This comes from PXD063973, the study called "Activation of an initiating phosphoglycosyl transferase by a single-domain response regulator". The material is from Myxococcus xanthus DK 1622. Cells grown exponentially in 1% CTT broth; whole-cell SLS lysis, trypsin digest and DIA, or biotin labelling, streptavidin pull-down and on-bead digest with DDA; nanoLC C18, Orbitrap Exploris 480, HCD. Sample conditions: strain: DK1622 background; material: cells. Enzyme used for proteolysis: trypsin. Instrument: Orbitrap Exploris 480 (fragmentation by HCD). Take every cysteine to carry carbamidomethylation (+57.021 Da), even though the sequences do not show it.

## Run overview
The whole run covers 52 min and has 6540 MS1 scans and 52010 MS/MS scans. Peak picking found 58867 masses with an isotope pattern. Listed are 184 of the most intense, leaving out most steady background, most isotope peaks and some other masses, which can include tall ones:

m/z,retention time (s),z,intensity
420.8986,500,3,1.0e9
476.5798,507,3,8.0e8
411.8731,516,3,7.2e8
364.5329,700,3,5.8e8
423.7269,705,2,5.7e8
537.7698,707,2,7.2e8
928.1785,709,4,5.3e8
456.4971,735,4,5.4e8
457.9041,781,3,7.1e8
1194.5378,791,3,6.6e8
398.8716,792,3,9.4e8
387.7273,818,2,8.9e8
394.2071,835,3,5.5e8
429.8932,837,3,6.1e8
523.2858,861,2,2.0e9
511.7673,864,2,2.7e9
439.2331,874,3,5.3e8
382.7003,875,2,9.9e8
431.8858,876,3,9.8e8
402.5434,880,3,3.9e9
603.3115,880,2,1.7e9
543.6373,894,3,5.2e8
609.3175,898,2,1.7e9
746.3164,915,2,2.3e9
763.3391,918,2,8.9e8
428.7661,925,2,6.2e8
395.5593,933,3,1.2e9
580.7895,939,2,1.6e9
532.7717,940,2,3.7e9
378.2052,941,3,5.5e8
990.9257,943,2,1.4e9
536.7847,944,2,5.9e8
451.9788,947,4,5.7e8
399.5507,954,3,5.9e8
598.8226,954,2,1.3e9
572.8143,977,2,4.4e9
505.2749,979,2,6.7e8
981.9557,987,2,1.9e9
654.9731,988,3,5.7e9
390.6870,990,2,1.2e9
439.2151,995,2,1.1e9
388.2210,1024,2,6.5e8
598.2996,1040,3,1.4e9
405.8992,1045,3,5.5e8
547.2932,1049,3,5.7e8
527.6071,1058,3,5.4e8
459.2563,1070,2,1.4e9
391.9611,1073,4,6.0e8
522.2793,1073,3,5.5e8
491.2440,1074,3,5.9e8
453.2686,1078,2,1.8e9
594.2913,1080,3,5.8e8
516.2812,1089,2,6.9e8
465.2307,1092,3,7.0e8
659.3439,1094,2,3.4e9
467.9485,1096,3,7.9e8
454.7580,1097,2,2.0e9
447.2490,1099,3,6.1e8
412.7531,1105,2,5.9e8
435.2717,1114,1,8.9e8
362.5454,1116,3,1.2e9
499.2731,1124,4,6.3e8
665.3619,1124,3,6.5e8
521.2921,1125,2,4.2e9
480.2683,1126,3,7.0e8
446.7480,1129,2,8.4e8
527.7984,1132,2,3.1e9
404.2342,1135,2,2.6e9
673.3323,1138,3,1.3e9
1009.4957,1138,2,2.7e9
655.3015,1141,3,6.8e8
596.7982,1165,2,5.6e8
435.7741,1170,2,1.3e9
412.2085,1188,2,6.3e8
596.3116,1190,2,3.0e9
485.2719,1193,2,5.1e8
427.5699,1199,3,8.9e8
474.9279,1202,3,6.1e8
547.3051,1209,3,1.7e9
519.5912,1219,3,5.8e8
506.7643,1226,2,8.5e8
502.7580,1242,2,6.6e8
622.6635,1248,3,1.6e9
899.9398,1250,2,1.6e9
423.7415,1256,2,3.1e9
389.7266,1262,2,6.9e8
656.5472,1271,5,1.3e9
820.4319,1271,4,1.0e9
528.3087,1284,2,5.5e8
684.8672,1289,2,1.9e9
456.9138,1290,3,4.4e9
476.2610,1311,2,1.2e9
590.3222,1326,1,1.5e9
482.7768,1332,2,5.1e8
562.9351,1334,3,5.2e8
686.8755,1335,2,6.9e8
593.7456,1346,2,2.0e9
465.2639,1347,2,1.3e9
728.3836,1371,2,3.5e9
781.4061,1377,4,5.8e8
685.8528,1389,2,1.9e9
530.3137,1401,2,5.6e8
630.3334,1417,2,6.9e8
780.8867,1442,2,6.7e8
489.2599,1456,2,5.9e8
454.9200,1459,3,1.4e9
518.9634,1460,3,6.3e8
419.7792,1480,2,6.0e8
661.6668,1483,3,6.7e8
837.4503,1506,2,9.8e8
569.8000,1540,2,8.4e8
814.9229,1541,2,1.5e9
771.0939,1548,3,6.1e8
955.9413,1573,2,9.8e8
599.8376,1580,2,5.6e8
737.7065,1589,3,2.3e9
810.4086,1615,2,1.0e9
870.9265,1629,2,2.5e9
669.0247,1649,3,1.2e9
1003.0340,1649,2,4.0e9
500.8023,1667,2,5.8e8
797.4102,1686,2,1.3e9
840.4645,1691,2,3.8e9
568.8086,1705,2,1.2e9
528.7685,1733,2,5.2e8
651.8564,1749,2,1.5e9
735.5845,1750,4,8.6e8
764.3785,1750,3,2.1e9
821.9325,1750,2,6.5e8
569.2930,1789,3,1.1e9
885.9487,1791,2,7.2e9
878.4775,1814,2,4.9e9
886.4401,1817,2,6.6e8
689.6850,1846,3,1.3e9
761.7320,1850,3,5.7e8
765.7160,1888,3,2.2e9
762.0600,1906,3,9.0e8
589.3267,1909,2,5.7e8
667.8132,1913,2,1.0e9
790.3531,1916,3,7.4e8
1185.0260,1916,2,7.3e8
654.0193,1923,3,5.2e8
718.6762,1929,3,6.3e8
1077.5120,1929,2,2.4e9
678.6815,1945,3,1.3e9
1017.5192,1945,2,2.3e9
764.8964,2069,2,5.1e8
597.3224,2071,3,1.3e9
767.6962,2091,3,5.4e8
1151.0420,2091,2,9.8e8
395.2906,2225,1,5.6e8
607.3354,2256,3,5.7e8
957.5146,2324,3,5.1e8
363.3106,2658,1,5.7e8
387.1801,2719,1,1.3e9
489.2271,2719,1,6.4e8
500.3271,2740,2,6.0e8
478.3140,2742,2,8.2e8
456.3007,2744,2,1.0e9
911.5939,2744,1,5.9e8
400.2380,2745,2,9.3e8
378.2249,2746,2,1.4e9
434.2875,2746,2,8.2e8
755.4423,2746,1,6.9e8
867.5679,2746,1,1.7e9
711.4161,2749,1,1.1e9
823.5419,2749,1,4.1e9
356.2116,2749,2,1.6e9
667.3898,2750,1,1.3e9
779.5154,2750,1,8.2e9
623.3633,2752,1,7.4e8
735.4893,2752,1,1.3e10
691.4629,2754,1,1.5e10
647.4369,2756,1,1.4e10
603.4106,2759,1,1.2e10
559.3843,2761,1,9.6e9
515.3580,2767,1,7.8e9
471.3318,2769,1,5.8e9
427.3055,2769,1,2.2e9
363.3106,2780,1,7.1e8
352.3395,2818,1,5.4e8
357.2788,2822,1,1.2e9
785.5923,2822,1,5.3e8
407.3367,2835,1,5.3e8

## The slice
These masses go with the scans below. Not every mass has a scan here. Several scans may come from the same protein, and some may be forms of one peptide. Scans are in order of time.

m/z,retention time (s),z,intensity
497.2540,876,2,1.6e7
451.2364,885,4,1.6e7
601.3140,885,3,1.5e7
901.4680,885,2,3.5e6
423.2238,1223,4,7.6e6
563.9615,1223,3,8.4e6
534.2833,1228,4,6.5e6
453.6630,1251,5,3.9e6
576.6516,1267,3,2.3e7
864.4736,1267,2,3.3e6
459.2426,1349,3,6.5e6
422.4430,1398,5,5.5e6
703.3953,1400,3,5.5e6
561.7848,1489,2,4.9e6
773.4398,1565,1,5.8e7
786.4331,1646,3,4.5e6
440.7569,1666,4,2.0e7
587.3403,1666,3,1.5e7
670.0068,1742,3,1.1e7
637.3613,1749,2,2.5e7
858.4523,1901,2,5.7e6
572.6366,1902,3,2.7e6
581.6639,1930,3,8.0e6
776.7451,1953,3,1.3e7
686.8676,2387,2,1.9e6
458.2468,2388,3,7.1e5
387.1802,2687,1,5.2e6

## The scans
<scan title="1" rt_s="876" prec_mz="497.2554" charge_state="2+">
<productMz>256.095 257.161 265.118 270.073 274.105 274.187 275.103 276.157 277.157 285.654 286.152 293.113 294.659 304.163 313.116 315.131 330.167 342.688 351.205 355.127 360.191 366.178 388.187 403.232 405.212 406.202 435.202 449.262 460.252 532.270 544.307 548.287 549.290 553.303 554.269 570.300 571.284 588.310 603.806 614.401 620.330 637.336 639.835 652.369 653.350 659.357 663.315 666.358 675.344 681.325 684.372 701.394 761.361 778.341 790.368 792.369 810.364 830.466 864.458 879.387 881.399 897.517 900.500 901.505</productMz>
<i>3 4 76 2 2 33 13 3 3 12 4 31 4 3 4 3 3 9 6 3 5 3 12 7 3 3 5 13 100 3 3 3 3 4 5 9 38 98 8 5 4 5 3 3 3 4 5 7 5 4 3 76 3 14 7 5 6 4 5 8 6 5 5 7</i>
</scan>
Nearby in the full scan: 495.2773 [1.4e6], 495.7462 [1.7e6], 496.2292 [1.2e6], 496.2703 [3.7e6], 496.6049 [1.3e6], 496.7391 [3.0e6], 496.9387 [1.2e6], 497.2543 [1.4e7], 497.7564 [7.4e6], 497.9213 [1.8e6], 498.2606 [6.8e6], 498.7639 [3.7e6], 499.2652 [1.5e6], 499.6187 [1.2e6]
Explained peaks: 274.187 y2; 403.232 y3; 460.252 y4; 588.310 y5; 294.659 y5 2+; 701.394 y6; 864.458 y7; 293.113 b2; 257.161 y2-NH3; 570.300 y5-H2O; 571.284 y5-NH3; 285.654 y5-H2O 2+; 684.372 y6-NH3; 342.688 y6-NH3 2+; 275.103 b2-H2O; 388.187 b3-H2O; 265.118 a2; 277.157 internal YL; 315.131 internal QGE; 405.212 internal YLQ
Rank 1: EYLQGEVR, 0.99
From: Non-ribosomal peptide synthetase (MXAN_4296, Q1D4F2)

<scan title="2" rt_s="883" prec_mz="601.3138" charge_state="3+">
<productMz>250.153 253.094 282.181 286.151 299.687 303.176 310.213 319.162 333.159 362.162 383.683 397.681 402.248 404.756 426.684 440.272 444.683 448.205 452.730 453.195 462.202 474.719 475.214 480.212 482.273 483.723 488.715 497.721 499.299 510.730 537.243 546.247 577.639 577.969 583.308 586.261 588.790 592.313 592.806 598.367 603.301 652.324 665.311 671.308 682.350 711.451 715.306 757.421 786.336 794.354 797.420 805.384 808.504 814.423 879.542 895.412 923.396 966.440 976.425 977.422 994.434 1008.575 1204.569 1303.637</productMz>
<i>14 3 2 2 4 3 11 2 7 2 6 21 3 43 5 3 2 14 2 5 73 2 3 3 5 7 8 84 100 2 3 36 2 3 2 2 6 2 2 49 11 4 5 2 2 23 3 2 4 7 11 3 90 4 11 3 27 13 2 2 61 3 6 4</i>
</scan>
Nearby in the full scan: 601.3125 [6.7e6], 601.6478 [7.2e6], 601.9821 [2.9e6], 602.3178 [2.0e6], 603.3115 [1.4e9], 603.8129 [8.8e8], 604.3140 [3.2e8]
Explained peaks: 303.176 y2; 402.248 y3; 499.299 y4; 250.153 y4 2+; 598.367 y5; 299.687 y5 2+; 711.451 y6; 808.504 y7; 404.756 y7 2+; 879.542 y8; 440.272 y8 2+; 1008.575 y9; 797.420 y14 2+; 577.639 y15 3+; 665.311 b6; 333.159 b6 2+; 794.354 b7; 397.681 b7 2+; 923.396 b8; 462.202 b8 2+; 994.434 b9; 497.721 b9 2+; 546.247 b10 2+; 1204.569 b11; 1303.637 b12; 652.324 b12 2+; 286.151 y2-NH3; 482.273 y4-NH3; 453.195 b8-H2O 2+; 976.425 b9-H2O; 488.715 b9-H2O 2+; 966.440 a9; 253.094 internal HD; 282.181 internal API; 310.213 internal PIV; 577.969 y15 3+ M+1; 977.422 b9-H2O M+1
Rank 1: AHDRGQEEAPIVPVQR, 0.99
From: Non-ribosomal peptide synthetase (MXAN_4296, Q1D4F2)

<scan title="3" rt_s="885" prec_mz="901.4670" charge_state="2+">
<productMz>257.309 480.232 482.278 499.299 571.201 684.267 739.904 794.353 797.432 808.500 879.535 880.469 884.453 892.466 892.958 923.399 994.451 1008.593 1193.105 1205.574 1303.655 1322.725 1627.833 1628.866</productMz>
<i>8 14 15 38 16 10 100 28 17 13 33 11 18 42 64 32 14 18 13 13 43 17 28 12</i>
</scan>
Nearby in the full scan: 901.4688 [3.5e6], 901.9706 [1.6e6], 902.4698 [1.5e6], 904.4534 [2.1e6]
The same neutral mass as scan 2, at another charge and at about the same time. The peaks in common include that scan's b8, b9, b12, y4, y7, y8, y9 and y14 2+.
Explained peaks: 499.299 y4; 808.500 y7; 879.535 y8; 1008.593 y9; 1322.725 y12; 739.904 y13 2+; 797.432 y14 2+; 480.232 b4; 794.353 b7; 923.399 b8; 994.451 b9; 1303.655 b12; 1627.833 b15; 482.278 y4-NH3; 892.466 prec-H2O 2+; 892.958 prec-NH3 2+
Rank 1: AHDRGQEEAPIVPVQR, 0.99
From: Non-ribosomal peptide synthetase (MXAN_4296, Q1D4F2)

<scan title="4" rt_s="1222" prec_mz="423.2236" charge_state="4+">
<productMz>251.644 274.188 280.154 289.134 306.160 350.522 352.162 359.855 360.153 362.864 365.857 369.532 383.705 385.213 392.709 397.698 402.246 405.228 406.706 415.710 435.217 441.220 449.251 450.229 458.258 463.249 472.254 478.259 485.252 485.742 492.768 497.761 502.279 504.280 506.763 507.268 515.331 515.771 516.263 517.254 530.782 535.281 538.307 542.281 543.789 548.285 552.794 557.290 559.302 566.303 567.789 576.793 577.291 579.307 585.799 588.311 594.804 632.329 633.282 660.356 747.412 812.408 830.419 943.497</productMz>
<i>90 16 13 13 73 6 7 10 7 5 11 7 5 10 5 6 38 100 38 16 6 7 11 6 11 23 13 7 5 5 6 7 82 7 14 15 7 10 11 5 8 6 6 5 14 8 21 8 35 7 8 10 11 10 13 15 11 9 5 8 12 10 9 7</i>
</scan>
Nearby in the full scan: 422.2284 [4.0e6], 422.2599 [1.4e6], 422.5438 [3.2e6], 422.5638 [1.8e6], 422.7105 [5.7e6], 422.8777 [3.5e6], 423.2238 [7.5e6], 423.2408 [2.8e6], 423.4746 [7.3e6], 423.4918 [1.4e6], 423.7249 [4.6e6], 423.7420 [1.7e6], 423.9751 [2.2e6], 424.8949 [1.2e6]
Explained peaks: 306.160 y2; 405.228 y3; 502.279 y4; 251.644 y4 2+; 559.302 y5; 280.154 y5 2+; 660.356 y6; 830.419 b7; 415.710 b7 2+; 943.497 b8; 472.254 b8 2+; 515.771 b9 2+; 566.303 b10 2+; 594.804 b11 2+; 289.134 y2-NH3; 485.252 y4-NH3; 542.281 y5-NH3; 812.408 b7-H2O; 406.706 b7-H2O 2+; 463.249 b8-H2O 2+; 506.763 b9-H2O 2+; 557.290 b10-H2O 2+; 585.799 b11-H2O 2+; 360.153 internal PFD; 507.268 b9-H2O 2+ M+1
Rank 1: EGKRPFDLSTGPVMR, 0.99
From: Non-ribosomal peptide synthetase (MXAN_4296, Q1D4F2)

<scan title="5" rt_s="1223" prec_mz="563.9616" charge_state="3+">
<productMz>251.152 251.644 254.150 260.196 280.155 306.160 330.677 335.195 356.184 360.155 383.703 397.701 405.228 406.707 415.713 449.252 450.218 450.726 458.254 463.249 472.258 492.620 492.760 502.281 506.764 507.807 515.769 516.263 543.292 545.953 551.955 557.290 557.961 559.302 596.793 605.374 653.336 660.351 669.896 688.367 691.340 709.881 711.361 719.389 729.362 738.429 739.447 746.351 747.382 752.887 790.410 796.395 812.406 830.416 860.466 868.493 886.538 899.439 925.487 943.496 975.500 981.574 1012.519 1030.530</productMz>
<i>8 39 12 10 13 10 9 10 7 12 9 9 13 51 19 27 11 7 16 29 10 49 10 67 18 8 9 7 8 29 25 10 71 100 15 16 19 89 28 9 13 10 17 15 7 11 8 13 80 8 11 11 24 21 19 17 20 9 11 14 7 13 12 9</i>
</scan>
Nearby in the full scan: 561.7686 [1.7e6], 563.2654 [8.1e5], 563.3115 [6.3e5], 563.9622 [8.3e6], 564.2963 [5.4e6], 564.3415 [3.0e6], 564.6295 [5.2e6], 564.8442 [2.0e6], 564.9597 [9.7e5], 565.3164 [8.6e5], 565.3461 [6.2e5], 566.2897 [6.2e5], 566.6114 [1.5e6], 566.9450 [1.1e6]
The same neutral mass as scan 4, at another charge and at about the same time. The peaks in common include that scan's b9 2+, y2, y3, y4, y4 2+, y5, y5 2+ and y6.
Explained peaks: 306.160 y2; 405.228 y3; 502.281 y4; 251.644 y4 2+; 559.302 y5; 280.155 y5 2+; 660.351 y6; 330.677 y6 2+; 747.382 y7; 860.466 y8; 975.500 y9; 688.367 y12 2+; 830.416 b7; 415.713 b7 2+; 943.496 b8; 472.258 b8 2+; 1030.530 b9; 515.769 b9 2+; 812.406 b7-H2O; 406.707 b7-H2O 2+; 925.487 b8-H2O; 463.249 b8-H2O 2+; 1012.519 b9-H2O; 506.764 b9-H2O 2+; 557.290 b10-H2O 2+; 557.961 prec-H2O 3+; 254.150 internal GPV; 360.155 internal PFD
Rank 1: EGKRPFDLSTGPVMR, 0.99
From: Non-ribosomal peptide synthetase (MXAN_4296, Q1D4F2)
Probably co-isolated: IQILRDELK, 2+, precursor 564.34. Ions: 260.196 y2; 739.447 b6; 868.493 b7; 886.538 y7; 981.574 b8

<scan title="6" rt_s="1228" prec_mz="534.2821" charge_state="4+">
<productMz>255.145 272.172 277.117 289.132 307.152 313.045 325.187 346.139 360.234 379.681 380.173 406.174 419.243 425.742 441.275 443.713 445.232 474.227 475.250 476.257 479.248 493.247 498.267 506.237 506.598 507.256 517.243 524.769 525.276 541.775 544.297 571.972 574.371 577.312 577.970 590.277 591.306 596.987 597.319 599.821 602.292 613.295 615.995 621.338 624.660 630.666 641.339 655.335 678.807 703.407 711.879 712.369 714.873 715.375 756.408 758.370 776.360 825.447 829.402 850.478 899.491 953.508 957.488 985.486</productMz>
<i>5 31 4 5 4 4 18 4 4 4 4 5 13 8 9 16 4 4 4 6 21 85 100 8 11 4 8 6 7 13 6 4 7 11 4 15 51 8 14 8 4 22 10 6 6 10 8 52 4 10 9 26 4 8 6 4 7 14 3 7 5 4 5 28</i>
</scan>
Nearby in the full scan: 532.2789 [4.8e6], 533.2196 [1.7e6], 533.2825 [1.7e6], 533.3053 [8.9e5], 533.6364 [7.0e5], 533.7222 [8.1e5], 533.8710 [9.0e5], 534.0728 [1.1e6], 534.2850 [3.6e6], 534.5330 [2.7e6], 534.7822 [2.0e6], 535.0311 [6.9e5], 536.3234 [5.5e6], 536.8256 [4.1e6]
Explained peaks: 272.172 y2; 498.267 y4; 613.295 y5; 307.152 y5 2+; 712.369 y6; 825.447 y7; 953.508 y8; 571.972 y16 3+; 379.681 b6 2+; 829.402 b7; 443.713 b8 2+; 985.486 b9; 493.247 b9 2+; 541.775 b10 2+; 591.306 b11 2+; 655.335 b12 2+; 711.879 b13 2+; 255.145 y2-NH3; 957.488 a9; 325.187 internal PVQ
Rank 1: TRYAEHAGVPVQIVDPEPR, 0.99
From: Non-ribosomal peptide synthetase (MXAN_4296, Q1D4F2)

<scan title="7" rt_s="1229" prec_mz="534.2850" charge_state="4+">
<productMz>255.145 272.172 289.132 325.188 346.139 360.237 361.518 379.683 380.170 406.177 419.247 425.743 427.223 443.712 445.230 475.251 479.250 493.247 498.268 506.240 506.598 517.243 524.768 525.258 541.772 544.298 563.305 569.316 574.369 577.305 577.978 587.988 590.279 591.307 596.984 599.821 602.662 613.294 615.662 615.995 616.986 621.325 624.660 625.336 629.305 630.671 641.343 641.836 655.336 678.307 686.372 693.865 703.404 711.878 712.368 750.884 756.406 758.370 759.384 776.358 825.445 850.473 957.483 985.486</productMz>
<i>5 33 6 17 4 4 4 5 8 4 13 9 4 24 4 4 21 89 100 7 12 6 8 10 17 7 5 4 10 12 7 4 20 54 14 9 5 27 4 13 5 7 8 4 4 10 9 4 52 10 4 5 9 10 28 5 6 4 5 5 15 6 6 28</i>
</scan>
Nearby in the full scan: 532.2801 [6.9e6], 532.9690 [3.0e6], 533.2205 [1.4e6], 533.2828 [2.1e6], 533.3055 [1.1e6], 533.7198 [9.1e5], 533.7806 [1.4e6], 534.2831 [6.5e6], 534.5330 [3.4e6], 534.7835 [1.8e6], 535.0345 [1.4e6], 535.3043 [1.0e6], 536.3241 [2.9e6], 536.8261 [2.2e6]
The same precursor as scan 6 and at about the same time. Recurring here: scan 6's b11 2+, b12 2+, b13 2+, y2, y4, y5, y6 and y7.
Explained peaks: 272.172 y2; 498.268 y4; 613.294 y5; 712.368 y6; 825.445 y7; 379.683 b6 2+; 443.712 b8 2+; 985.486 b9; 493.247 b9 2+; 541.772 b10 2+; 361.518 b10 3+; 591.307 b11 2+; 655.336 b12 2+; 711.878 b13 2+; 255.145 y2-NH3; 325.188 internal PVQ
Rank 1: TRYAEHAGVPVQIVDPEPR, 0.90
From: Non-ribosomal peptide synthetase (MXAN_4296, Q1D4F2)

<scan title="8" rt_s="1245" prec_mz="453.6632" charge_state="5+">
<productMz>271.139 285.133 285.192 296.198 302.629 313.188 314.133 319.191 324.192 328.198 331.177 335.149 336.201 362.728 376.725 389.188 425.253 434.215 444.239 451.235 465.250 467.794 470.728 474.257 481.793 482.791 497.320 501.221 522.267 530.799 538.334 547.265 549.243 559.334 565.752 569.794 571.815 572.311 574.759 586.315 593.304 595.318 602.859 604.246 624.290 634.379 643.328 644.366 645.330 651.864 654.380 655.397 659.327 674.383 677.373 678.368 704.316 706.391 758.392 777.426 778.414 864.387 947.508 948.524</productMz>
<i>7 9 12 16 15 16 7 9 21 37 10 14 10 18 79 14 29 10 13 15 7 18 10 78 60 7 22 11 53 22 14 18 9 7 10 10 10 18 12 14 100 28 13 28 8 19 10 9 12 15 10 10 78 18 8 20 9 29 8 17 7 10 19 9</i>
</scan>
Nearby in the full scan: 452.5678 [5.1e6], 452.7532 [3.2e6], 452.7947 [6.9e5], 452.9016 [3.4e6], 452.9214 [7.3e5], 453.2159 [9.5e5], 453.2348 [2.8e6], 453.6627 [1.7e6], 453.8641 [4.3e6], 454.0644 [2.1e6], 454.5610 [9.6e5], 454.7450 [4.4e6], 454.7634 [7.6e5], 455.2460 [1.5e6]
Explained peaks: 497.320 y4; 634.379 y5; 947.508 y8; 474.257 y8 2+; 530.799 y9 2+; 595.318 y10 2+; 651.864 y11 2+; 328.198 b6 2+; 376.725 b7 2+; 425.253 b8 2+; 481.793 b9 2+; 538.334 b10 2+; 602.859 b11 2+; 674.383 b18 3+; 465.250 y8-H2O 2+; 586.315 y10-H2O 2+; 319.191 b6-H2O 2+; 314.133 internal PTD
Rank 1: RKLEGAPPLLELPTDHPRPK, 0.99
From: Non-ribosomal peptide synthetase (MXAN_4296, Q1D4F2)

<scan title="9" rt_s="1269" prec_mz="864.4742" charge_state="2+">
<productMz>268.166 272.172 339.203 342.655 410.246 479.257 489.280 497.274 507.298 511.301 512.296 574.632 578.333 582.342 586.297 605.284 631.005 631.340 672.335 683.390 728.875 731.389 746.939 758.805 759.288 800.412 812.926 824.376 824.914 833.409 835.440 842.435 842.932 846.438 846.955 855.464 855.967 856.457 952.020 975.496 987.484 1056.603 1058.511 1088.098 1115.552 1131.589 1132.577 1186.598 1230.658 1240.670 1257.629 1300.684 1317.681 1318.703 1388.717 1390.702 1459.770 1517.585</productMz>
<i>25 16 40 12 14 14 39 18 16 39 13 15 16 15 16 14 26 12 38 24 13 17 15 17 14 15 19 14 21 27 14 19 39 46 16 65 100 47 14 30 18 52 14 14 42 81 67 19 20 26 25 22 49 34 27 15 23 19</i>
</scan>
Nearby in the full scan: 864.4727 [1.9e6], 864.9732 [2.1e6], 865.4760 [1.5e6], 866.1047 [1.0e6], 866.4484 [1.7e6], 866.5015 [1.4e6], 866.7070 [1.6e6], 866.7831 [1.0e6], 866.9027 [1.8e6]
Explained peaks: 489.280 y4; 731.389 y7; 1056.603 y10; 1300.684 y12; 672.335 b6; 586.297 y5-NH3; 410.246 b4-H2O; 855.464 prec-H2O 2+; 855.967 prec-NH3 2+
Rank 1: LTGREDLVLGANSINR, 0.90
From: Non-ribosomal peptide synthetase (MXAN_4296, Q1D4F2)

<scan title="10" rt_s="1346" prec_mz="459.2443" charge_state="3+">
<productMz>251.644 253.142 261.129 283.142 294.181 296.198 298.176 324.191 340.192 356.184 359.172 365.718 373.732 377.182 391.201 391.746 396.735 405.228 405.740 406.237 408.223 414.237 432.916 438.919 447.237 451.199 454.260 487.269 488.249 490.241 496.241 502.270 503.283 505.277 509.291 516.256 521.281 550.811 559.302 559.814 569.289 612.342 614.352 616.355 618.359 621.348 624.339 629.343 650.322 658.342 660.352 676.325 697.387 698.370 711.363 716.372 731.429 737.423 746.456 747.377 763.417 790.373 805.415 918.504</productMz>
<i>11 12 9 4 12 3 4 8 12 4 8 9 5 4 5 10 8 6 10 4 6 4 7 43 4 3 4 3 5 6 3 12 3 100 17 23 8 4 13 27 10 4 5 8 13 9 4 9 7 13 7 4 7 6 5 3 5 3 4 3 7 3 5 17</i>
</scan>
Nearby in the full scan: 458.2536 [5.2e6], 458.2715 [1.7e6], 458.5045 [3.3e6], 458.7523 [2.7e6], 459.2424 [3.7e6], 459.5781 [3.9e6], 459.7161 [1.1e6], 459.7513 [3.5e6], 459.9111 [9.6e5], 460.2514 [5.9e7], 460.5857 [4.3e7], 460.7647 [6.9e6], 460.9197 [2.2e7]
Against scan 5, the neutral mass is about 314.15 Da lighter. Shared peaks include that scan's y3, y4 2+, y5, y6 and y7. Moved by the same mass: that scan's b7 to 516.256 (b4 here), b8 to 629.343 (b5 here), b9 to 716.372 (b6 here).
Explained peaks: 405.228 y3; 251.644 y4 2+; 559.302 y5; 660.352 y6; 747.377 y7; 488.249 y9 2+; 516.256 b4; 629.343 b5; 716.372 b6
Rank 1: RPFDLSTGPVMR, 0.90
From: Non-ribosomal peptide synthetase (MXAN_4296, Q1D4F2)

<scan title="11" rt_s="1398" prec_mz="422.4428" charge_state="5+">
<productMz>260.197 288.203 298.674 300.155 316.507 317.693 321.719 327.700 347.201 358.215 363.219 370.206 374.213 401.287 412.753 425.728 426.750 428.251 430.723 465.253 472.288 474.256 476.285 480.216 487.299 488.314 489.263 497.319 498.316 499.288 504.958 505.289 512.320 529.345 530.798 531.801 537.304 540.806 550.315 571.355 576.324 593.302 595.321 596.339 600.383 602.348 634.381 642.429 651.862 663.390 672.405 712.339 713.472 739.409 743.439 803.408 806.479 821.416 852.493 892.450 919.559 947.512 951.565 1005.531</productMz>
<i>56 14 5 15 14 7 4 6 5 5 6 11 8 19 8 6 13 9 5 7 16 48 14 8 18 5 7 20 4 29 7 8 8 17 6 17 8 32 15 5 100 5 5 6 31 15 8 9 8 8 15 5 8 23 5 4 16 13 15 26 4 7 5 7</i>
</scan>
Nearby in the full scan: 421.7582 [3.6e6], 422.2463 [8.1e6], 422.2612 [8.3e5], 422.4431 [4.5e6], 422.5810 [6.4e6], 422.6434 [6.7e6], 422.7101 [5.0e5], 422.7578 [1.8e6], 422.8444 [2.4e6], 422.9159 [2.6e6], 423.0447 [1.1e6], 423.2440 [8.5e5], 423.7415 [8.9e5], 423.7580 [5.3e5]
Relative to scan 8, this peptide measures about 156.10 Da lighter. The peaks in common include that scan's y4, y5, y8, y8 2+, y9 2+, y10 2+ and y11 2+. Shifted by that mass, divided by the ion's charge: scan 8's b7 2+ to 298.674 (b6 2+ here), b8 2+ to 347.201 (b7 2+ here).
Explained peaks: 497.319 y4; 634.381 y5; 317.693 y5 2+; 425.728 y7 2+; 947.512 y8; 474.256 y8 2+; 316.507 y8 3+; 530.798 y9 2+; 595.321 y10 2+; 651.862 y11 2+; 504.958 y13 3+; 537.304 y14 3+; 428.251 b4; 499.288 b5; 596.339 b6; 298.674 b6 2+; 347.201 b7 2+; 806.479 b8; 919.559 b9; 465.253 y8-H2O 2+; 300.155 internal LEG; 505.289 y13 3+ M+1
Rank 1: KLEGAPPLLELPTDHPRPK, 0.99
From: Non-ribosomal peptide synthetase (MXAN_4296, Q1D4F2)
Probably co-isolated: IAEVLHINDLK, 3+, precursor 422.25. Ions: 260.197 y2; 602.348 y5; 739.409 y6; 852.493 y7; 951.565 y8; 1005.531 b9

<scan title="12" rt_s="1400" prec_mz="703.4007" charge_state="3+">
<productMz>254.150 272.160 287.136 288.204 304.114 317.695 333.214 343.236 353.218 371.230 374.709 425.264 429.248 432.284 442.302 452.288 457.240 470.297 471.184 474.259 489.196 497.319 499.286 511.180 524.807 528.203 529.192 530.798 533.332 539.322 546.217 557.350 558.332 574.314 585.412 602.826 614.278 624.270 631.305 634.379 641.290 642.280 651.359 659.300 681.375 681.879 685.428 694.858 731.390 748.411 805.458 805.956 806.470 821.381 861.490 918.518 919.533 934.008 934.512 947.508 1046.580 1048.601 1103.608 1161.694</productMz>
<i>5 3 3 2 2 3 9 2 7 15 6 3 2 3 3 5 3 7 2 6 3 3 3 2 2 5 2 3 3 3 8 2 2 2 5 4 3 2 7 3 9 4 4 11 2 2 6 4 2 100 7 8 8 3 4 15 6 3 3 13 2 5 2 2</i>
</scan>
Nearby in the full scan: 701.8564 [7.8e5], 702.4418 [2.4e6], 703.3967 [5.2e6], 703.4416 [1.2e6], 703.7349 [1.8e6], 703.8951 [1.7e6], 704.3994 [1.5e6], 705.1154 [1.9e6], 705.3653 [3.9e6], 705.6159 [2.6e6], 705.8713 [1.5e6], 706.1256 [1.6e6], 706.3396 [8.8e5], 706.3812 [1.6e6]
The same neutral mass as scan 11, at another charge and at about the same time. Recurring here: scan 11's b5, b8, y4, y5, y5 2+, y8, y8 2+ and y9 2+.
Explained peaks: 497.319 y4; 634.379 y5; 317.695 y5 2+; 947.508 y8; 474.259 y8 2+; 530.798 y9 2+; 805.458 y14 2+; 934.008 y17 2+; 371.230 b3; 499.286 b5; 806.470 b8; 1048.601 b10; 524.807 b10 2+; 1161.694 b11; 731.390 y6-H2O; 748.411 y13-NH3 2+; 353.218 b3-H2O; 343.236 a3; 805.956 y14 2+ M+1; 934.512 y17 2+ M+1
Rank 1: KLEGAPPLLELPTDHPRPK, 0.90
From: Non-ribosomal peptide synthetase (MXAN_4296, Q1D4F2)

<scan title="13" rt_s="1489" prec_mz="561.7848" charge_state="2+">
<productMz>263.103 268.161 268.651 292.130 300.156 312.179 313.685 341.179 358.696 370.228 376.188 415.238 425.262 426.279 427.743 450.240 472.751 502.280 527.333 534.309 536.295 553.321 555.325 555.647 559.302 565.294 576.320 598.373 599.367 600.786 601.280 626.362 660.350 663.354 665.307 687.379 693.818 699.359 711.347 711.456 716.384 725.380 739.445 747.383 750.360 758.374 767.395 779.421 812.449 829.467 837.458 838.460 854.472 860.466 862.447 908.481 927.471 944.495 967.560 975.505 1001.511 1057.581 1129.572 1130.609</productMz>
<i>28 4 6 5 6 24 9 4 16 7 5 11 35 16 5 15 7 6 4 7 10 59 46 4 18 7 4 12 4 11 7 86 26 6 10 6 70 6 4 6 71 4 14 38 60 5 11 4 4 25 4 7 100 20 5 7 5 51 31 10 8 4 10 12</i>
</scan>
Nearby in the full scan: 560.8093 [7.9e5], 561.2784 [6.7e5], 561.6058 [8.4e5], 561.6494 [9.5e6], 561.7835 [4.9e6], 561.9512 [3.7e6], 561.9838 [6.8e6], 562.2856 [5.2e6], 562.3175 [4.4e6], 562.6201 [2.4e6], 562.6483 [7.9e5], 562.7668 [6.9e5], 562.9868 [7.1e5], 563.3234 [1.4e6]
Relative to scan 10, the neutral mass is about 253.16 Da lighter. Shared peaks include that scan's y5, y6 and y7. Shifted by that mass: that scan's b4 to 263.103 (b2 here), b5 to 376.188 (b3 here).
Explained peaks: 502.280 y4; 559.302 y5; 660.350 y6; 747.383 y7; 860.466 y8; 263.103 b2; 376.188 b3
Rank 1: FDLSTGPVMR, 0.90
From: Non-ribosomal peptide synthetase (MXAN_4296, Q1D4F2)

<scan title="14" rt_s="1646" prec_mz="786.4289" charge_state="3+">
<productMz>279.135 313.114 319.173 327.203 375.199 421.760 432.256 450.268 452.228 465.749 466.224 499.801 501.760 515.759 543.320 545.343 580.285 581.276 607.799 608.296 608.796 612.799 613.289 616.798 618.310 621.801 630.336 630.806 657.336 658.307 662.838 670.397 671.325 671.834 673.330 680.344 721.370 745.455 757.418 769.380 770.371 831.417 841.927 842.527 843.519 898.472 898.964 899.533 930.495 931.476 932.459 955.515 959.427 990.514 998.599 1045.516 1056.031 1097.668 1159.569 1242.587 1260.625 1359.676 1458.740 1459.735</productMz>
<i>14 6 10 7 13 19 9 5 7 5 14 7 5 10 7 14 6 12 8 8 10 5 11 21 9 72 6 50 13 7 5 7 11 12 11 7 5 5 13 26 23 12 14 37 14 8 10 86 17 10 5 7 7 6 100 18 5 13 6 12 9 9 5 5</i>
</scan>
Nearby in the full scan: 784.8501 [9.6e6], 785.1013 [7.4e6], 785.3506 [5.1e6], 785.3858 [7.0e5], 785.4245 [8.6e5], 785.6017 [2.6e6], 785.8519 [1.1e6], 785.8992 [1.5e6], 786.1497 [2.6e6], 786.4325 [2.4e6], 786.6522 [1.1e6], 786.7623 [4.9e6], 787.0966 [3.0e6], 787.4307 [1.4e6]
Explained peaks: none
Rank 1: unassigned

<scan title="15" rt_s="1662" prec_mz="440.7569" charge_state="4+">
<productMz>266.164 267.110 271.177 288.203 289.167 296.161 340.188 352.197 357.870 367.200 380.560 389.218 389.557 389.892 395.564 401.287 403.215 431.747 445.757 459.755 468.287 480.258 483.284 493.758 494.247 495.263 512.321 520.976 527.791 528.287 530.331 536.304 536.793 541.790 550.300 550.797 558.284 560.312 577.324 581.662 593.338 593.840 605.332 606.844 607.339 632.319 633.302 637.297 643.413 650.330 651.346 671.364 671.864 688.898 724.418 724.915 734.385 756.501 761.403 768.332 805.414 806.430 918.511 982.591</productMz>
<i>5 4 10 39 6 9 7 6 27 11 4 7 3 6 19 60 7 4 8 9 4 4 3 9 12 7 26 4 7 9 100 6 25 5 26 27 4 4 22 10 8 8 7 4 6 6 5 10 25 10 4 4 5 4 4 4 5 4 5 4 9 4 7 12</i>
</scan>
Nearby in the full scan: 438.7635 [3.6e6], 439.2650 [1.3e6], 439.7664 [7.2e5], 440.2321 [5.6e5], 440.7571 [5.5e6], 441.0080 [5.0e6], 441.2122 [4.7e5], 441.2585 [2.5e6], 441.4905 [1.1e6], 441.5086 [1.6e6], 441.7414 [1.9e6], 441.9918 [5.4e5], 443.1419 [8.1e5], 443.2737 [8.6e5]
Explained peaks: 288.203 y2; 401.287 y3; 530.331 y4; 643.413 y5; 756.501 y6; 982.591 y8; 688.898 y11 2+; 724.418 y12 2+; 483.284 y12 3+; 520.976 y13 3+; 650.330 b6; 271.177 y2-NH3; 512.321 y4-H2O; 296.161 b3-NH3; 367.200 b4-NH3; 495.263 b5-H2O; 632.319 b6-H2O; 633.302 b6-NH3; 761.403 b7-NH3; 493.758 b9-H2O 2+; 494.247 b9-NH3 2+; 550.300 b10-H2O 2+; 550.797 b10-NH3 2+; 606.844 b11-H2O 2+; 607.339 b11-NH3 2+; 671.364 b12-H2O 2+; 671.864 b12-NH3 2+; 266.164 internal HK; 267.110 internal EH; 340.188 internal PEL; 724.915 y12 2+ M+1
Rank 1: QALAEHKPELLELLR, 0.99
From: Non-ribosomal peptide synthetase (MXAN_4296, Q1D4F2)

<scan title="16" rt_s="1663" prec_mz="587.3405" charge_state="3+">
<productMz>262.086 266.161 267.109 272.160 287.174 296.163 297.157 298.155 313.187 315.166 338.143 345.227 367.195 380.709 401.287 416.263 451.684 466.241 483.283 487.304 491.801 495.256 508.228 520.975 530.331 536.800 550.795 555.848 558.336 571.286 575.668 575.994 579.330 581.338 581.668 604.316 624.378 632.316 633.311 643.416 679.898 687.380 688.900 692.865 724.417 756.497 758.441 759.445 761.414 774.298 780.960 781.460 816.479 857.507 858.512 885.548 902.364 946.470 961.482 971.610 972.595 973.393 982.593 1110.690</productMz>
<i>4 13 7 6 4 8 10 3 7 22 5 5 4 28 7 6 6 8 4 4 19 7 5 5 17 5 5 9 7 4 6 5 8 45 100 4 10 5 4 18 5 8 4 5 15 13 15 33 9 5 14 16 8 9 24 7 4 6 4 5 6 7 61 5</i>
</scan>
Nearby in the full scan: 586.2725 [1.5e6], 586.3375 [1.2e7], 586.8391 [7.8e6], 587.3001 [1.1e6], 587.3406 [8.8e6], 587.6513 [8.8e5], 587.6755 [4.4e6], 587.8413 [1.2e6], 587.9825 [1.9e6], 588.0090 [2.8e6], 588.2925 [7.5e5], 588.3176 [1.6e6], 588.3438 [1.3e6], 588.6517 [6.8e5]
The same neutral mass as scan 15, at another charge and at about the same time. Recurring here: scan 15's y3, y4, y5, y6, y8, y11 2+, y12 2+ and y13 3+.
Explained peaks: 401.287 y3; 530.331 y4; 643.416 y5; 756.497 y6; 885.548 y7; 982.593 y8; 491.801 y8 2+; 1110.690 y9; 555.848 y9 2+; 624.378 y10 2+; 688.900 y11 2+; 724.417 y12 2+; 780.960 y13 2+; 520.975 y13 3+; 816.479 y14 2+; 313.187 b3; 483.283 y8-NH3 2+; 679.898 y11-H2O 2+; 296.163 b3-NH3; 367.195 b4-NH3; 495.256 b5-H2O; 632.316 b6-H2O; 380.709 b7-H2O 2+; 550.795 b10-NH3 2+; 581.338 prec-H2O 3+; 581.668 prec-NH3 3+; 266.161 internal HK; 267.109 internal EH; 338.143 internal AEH; 466.241 internal AEHK; 781.460 y13 2+ M+1
Rank 1: QALAEHKPELLELLR, 0.99
From: Non-ribosomal peptide synthetase (MXAN_4296, Q1D4F2)

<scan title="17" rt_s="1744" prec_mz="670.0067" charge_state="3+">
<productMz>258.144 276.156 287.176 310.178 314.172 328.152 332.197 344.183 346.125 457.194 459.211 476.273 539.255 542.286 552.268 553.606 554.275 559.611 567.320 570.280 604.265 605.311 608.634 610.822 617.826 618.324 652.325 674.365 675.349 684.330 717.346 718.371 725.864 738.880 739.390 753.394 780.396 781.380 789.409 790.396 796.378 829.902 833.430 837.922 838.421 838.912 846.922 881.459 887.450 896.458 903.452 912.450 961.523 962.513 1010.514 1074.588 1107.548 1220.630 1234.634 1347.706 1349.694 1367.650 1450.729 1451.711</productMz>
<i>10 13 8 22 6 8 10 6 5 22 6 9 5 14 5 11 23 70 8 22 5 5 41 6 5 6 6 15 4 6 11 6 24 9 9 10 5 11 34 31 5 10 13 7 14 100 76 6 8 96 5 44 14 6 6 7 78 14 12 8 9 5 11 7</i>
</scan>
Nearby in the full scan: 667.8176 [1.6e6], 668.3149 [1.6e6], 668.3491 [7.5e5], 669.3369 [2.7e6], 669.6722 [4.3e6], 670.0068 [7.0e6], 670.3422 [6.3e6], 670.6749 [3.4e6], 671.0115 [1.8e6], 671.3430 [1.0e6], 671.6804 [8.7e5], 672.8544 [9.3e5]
Explained peaks: 310.178 y2; 567.320 y4; 753.394 y5; 881.459 y6; 1010.514 y7; 1107.548 y8; 554.275 y8 2+; 1220.630 y9; 610.822 y9 2+; 1349.694 y10; 675.349 y10 2+; 1450.729 y11; 725.864 y11 2+; 790.396 y12 2+; 838.912 y13 2+; 559.611 y13 3+; 912.450 y14 2+; 608.634 y14 3+; 332.197 b3; 717.346 y11-NH3 2+; 781.380 y12-H2O 2+; 829.902 y13-H2O 2+; 903.452 y14-H2O 2+; 258.144 internal KE; 328.152 internal PET; 344.183 internal TEL; 457.194 internal PETE; 570.280 internal PETEL
Rank 1: AIFPETELPEQWKEYK, 0.99
From: Ferredoxin (MXAN_3051, Q1D7W4)

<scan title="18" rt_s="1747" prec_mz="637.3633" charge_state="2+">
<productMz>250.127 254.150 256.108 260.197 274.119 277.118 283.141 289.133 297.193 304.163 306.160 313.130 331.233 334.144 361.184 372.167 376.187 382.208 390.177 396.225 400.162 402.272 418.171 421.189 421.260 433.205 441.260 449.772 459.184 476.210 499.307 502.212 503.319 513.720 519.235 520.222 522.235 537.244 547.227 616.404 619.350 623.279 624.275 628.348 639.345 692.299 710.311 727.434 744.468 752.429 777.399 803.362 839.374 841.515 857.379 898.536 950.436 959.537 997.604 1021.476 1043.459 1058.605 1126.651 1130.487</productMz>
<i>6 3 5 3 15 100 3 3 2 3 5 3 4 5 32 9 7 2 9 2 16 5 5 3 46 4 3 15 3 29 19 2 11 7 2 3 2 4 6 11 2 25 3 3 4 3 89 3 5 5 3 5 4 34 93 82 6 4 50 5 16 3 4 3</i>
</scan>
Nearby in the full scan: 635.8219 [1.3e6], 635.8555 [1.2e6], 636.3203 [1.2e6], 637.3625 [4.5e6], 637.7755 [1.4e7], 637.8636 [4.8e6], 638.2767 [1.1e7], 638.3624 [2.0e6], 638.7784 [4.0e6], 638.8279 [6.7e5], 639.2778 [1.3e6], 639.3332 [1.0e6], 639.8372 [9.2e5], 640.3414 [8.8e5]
Explained peaks: 260.197 y2; 331.233 y3; 402.272 y4; 503.319 y5; 616.404 y6; 744.468 y7; 841.515 y8; 421.260 y8 2+; 898.536 y9; 449.772 y9 2+; 997.604 y10; 499.307 y10 2+; 1126.651 y11; 277.118 b2; 376.187 b3; 433.205 b4; 727.434 y7-NH3; 441.260 y9-NH3 2+; 254.150 internal VGP; 283.141 internal GPQ; 382.208 internal VGPQ; 396.225 internal GPQL
Rank 1: FEVGPQLTAALK, 0.99
From: Non-ribosomal peptide synthetase (MXAN_4296, Q1D4F2)

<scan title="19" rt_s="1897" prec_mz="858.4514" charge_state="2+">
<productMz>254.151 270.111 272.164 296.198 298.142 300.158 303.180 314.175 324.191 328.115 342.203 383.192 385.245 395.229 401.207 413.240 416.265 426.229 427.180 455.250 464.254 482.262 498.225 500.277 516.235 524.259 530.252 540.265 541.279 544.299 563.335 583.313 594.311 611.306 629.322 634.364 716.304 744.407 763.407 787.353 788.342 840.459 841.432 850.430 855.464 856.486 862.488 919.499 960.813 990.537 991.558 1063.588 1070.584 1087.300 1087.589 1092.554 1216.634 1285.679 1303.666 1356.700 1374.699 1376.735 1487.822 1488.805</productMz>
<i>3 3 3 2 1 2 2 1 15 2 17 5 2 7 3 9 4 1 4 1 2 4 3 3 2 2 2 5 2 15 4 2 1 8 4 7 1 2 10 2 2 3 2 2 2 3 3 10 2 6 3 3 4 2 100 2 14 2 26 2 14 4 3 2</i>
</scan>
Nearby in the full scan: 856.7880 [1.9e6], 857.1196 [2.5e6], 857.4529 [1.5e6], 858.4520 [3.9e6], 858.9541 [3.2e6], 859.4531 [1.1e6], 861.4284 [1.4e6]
Explained peaks: 303.180 y2; 416.265 y3; 563.335 y4; 634.364 y5; 763.407 y6; 862.488 y7; 919.499 y8; 990.537 y9; 1087.589 y10; 544.299 y10 2+; 1216.634 y11; 1303.666 y12; 1374.699 y13; 744.407 y14 2+; 342.203 b3; 413.240 b4; 500.277 b5; 629.322 b6; 1285.679 y12-H2O; 1356.700 y13-H2O; 324.191 b3-H2O; 395.229 b4-H2O; 482.262 b5-H2O; 611.306 b6-H2O; 385.245 a4; 298.142 internal EPA; 300.158 internal VEA
Rank 1: EVLASEPAGVEAFLQR, 0.99
From: Non-ribosomal peptide synthetase (MXAN_4296, Q1D4F2)

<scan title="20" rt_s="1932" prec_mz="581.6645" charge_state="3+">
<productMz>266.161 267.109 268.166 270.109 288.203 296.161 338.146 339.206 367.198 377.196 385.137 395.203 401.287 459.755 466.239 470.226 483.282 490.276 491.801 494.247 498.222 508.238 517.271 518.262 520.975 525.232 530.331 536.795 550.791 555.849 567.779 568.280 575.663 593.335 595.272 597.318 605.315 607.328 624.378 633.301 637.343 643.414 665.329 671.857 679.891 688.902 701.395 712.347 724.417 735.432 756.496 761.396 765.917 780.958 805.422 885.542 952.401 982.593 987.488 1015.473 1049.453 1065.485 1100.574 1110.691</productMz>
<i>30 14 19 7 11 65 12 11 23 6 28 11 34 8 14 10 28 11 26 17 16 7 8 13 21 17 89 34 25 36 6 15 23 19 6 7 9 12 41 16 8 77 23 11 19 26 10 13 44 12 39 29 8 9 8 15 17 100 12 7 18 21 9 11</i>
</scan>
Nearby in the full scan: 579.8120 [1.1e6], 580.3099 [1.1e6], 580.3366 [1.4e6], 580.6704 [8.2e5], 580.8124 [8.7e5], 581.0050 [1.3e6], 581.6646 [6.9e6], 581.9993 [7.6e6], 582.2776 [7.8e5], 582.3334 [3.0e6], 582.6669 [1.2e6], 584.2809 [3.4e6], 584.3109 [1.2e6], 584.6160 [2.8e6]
Compared with scan 15, this peptide measures about 17.03 Da lighter. Shared peaks include that scan's y4, y5, y6, y8, y11 2+, y12 2+, y12 3+ and y13 3+. Shifted by that mass: that scan's b6 to 633.301.
Explained peaks: 288.203 y2; 401.287 y3; 530.331 y4; 643.414 y5; 756.496 y6; 885.542 y7; 982.593 y8; 491.801 y8 2+; 1110.691 y9; 555.849 y9 2+; 624.378 y10 2+; 688.902 y11 2+; 724.417 y12 2+; 483.282 y12 3+; 780.958 y13 2+; 520.975 y13 3+; 296.161 b3; 367.198 b4; 633.301 b6; 761.396 b7; 987.488 b9; 494.247 b9 2+; 1100.574 b10; 550.791 b10 2+; 607.328 b11 2+; 671.857 b12 2+; 679.891 y11-H2O 2+; 268.166 a3; 339.206 a4; 575.663 prec-H2O 3+; 266.161 internal HK; 267.109 internal EH; 338.146 internal AEH; 377.196 internal EHK-H2O; 395.203 internal EHK; 466.239 internal AEHK
Rank 1: (pyro)-QALAEHKPELLELLR, 0.99
From: Non-ribosomal peptide synthetase (MXAN_4296, Q1D4F2)

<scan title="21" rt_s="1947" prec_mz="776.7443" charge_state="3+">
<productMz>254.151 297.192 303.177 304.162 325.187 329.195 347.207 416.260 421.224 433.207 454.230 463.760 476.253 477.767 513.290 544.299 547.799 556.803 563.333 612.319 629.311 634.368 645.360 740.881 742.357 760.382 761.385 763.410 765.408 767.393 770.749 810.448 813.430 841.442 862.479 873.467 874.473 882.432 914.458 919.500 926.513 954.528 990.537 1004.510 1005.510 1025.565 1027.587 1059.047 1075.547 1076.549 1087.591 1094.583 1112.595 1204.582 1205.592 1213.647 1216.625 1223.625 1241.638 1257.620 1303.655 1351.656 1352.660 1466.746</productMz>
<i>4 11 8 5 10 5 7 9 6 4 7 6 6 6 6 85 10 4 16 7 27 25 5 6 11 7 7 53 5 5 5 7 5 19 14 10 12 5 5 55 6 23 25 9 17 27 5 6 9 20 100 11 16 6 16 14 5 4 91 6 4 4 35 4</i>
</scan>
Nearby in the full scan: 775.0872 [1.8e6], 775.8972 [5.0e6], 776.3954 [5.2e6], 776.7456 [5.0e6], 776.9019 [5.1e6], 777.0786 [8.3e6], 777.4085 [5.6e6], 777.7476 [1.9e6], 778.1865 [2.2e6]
Compared with scan 19, this peptide measures about 612.32 Da heavier. The peaks in common include that scan's y6, y7, y8, y9, y10, y10 2+, y11 and y12. Moved by the same mass: scan 19's b3 to 954.528 (b8 here), b4 to 1025.565 (b9 here), b5 to 1112.595 (b10 here), b6 to 1241.638 (b11 here).
Explained peaks: 303.177 y2; 416.260 y3; 563.333 y4; 634.368 y5; 763.410 y6; 862.479 y7; 919.500 y8; 990.537 y9; 1087.591 y10; 544.299 y10 2+; 1216.625 y11; 1303.655 y12; 841.442 b7; 421.224 b7 2+; 954.528 b8; 477.767 b8 2+; 1025.565 b9; 513.290 b9 2+; 1112.595 b10; 556.803 b10 2+; 1241.638 b11; 1466.746 b14; 1094.583 b10-H2O; 547.799 b10-H2O 2+; 1223.625 b11-H2O; 612.319 b11-H2O 2+; 1213.647 a11; 770.749 prec-H2O 3+; 325.187 internal PAGV; 454.230 internal PAGVE
Rank 1: VLDEREVLASEPAGVEAFLQR, 0.99
From: Non-ribosomal peptide synthetase (MXAN_4296, Q1D4F2)
Probably co-isolated: AKFEAMIDDLIER, 2+, precursor 775.90. Ions: 304.162 y2; 347.207 b3; 476.253 b4; 645.360 y5; 760.382 y6; 873.467 y7; 1004.510 y8; 1075.547 y9; 1204.582 y10; 1351.656 y11

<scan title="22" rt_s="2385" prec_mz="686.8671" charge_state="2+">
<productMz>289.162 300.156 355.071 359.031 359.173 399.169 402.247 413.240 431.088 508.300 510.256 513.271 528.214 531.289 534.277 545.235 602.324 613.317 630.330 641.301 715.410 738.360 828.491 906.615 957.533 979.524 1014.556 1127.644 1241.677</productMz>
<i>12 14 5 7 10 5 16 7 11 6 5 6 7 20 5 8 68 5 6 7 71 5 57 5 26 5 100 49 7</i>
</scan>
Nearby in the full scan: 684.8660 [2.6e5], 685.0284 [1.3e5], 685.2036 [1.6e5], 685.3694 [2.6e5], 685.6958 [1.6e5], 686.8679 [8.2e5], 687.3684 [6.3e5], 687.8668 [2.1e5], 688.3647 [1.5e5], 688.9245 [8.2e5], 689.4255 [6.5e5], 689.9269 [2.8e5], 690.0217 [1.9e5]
Explained peaks: 289.162 y2; 402.247 y3; 531.289 y4; 602.324 y5; 715.410 y6; 828.491 y7; 957.533 y8; 1014.556 y9; 1127.644 y10; 1241.677 y11; 359.173 b3; 545.235 b5; 513.271 y4-H2O; 399.169 b4-NH3; 528.214 b5-NH3; 641.301 b6-NH3; 300.156 internal LGE; 413.240 internal LGEL
Rank 1: MNLGELLAELNR, 0.99
From: Non-ribosomal peptide synthetase (MXAN_4296, Q1D4F2)

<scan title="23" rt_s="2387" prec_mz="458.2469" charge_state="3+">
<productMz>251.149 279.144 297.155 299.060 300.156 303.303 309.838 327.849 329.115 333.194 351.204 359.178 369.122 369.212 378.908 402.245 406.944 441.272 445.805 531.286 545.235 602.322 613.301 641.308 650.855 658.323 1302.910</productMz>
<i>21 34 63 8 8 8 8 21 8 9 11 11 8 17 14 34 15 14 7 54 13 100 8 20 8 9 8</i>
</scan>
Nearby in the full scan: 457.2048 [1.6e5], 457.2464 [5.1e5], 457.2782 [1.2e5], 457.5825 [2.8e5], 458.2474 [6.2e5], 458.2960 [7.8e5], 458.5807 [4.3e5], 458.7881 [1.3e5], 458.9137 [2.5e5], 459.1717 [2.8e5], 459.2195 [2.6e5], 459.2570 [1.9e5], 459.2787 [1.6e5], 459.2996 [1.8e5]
Same neutral mass as scan 22, in a different charge state and at about the same time. Shared peaks include that scan's b3, b5, y3, y4 and y5.
Explained peaks: 402.245 y3; 531.286 y4; 602.322 y5; 359.178 b3; 545.235 b5; 658.323 b6; 300.156 internal LGE
Rank 1: MNLGELLAELNR, 0.99
From: Non-ribosomal peptide synthetase (MXAN_4296, Q1D4F2)

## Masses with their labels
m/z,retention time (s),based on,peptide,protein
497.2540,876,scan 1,EYLQGEVR,Non-ribosomal peptide synthetase (Q1D4F2)
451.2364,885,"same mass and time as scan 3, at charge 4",AHDRGQEEAPIVPVQR,Non-ribosomal peptide synthetase (Q1D4F2)
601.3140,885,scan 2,AHDRGQEEAPIVPVQR,Non-ribosomal peptide synthetase (Q1D4F2)
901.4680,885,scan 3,AHDRGQEEAPIVPVQR,Non-ribosomal peptide synthetase (Q1D4F2)
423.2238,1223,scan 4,EGKRPFDLSTGPVMR,Non-ribosomal peptide synthetase (Q1D4F2)
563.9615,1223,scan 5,EGKRPFDLSTGPVMR,Non-ribosomal peptide synthetase (Q1D4F2)
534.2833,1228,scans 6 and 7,TRYAEHAGVPVQIVDPEPR,Non-ribosomal peptide synthetase (Q1D4F2)
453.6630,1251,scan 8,RKLEGAPPLLELPTDHPRPK,Non-ribosomal peptide synthetase (Q1D4F2)
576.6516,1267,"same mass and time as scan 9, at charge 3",LTGREDLVLGANSINR,Non-ribosomal peptide synthetase (Q1D4F2)
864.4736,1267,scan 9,LTGREDLVLGANSINR,Non-ribosomal peptide synthetase (Q1D4F2)
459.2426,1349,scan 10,RPFDLSTGPVMR,Non-ribosomal peptide synthetase (Q1D4F2)
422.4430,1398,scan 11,KLEGAPPLLELPTDHPRPK,Non-ribosomal peptide synthetase (Q1D4F2)
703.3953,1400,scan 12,KLEGAPPLLELPTDHPRPK,Non-ribosomal peptide synthetase (Q1D4F2)
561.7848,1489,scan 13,FDLSTGPVMR,Non-ribosomal peptide synthetase (Q1D4F2)
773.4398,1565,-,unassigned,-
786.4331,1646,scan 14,unassigned,-
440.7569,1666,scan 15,QALAEHKPELLELLR,Non-ribosomal peptide synthetase (Q1D4F2)
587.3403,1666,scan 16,QALAEHKPELLELLR,Non-ribosomal peptide synthetase (Q1D4F2)
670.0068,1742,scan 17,AIFPETELPEQWKEYK,Ferredoxin (Q1D7W4)
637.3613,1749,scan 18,FEVGPQLTAALK,Non-ribosomal peptide synthetase (Q1D4F2)
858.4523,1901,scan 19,EVLASEPAGVEAFLQR,Non-ribosomal peptide synthetase (Q1D4F2)
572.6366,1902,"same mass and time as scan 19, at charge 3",EVLASEPAGVEAFLQR,Non-ribosomal peptide synthetase (Q1D4F2)
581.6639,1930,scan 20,(pyro)-QALAEHKPELLELLR,Non-ribosomal peptide synthetase (Q1D4F2)
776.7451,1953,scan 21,VLDEREVLASEPAGVEAFLQR,Non-ribosomal peptide synthetase (Q1D4F2)
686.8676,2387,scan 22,MNLGELLAELNR,Non-ribosomal peptide synthetase (Q1D4F2)
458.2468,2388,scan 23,MNLGELLAELNR,Non-ribosomal peptide synthetase (Q1D4F2)
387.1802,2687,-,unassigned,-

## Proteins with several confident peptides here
- Scans 1, 2, 3, 4, 5, 6, 7, 8, 9, 10, 11, 12, 13, 15, 16, 18, 19, 20, 21, 22 and 23: 14 peptides of Non-ribosomal peptide synthetase (MXAN_4296, Q1D4F2). These scans cover residues 1-12, 39-69, 128-146, 151-186, 251-258, 267-286, 297-308 and 333-348 of its 1435 residues.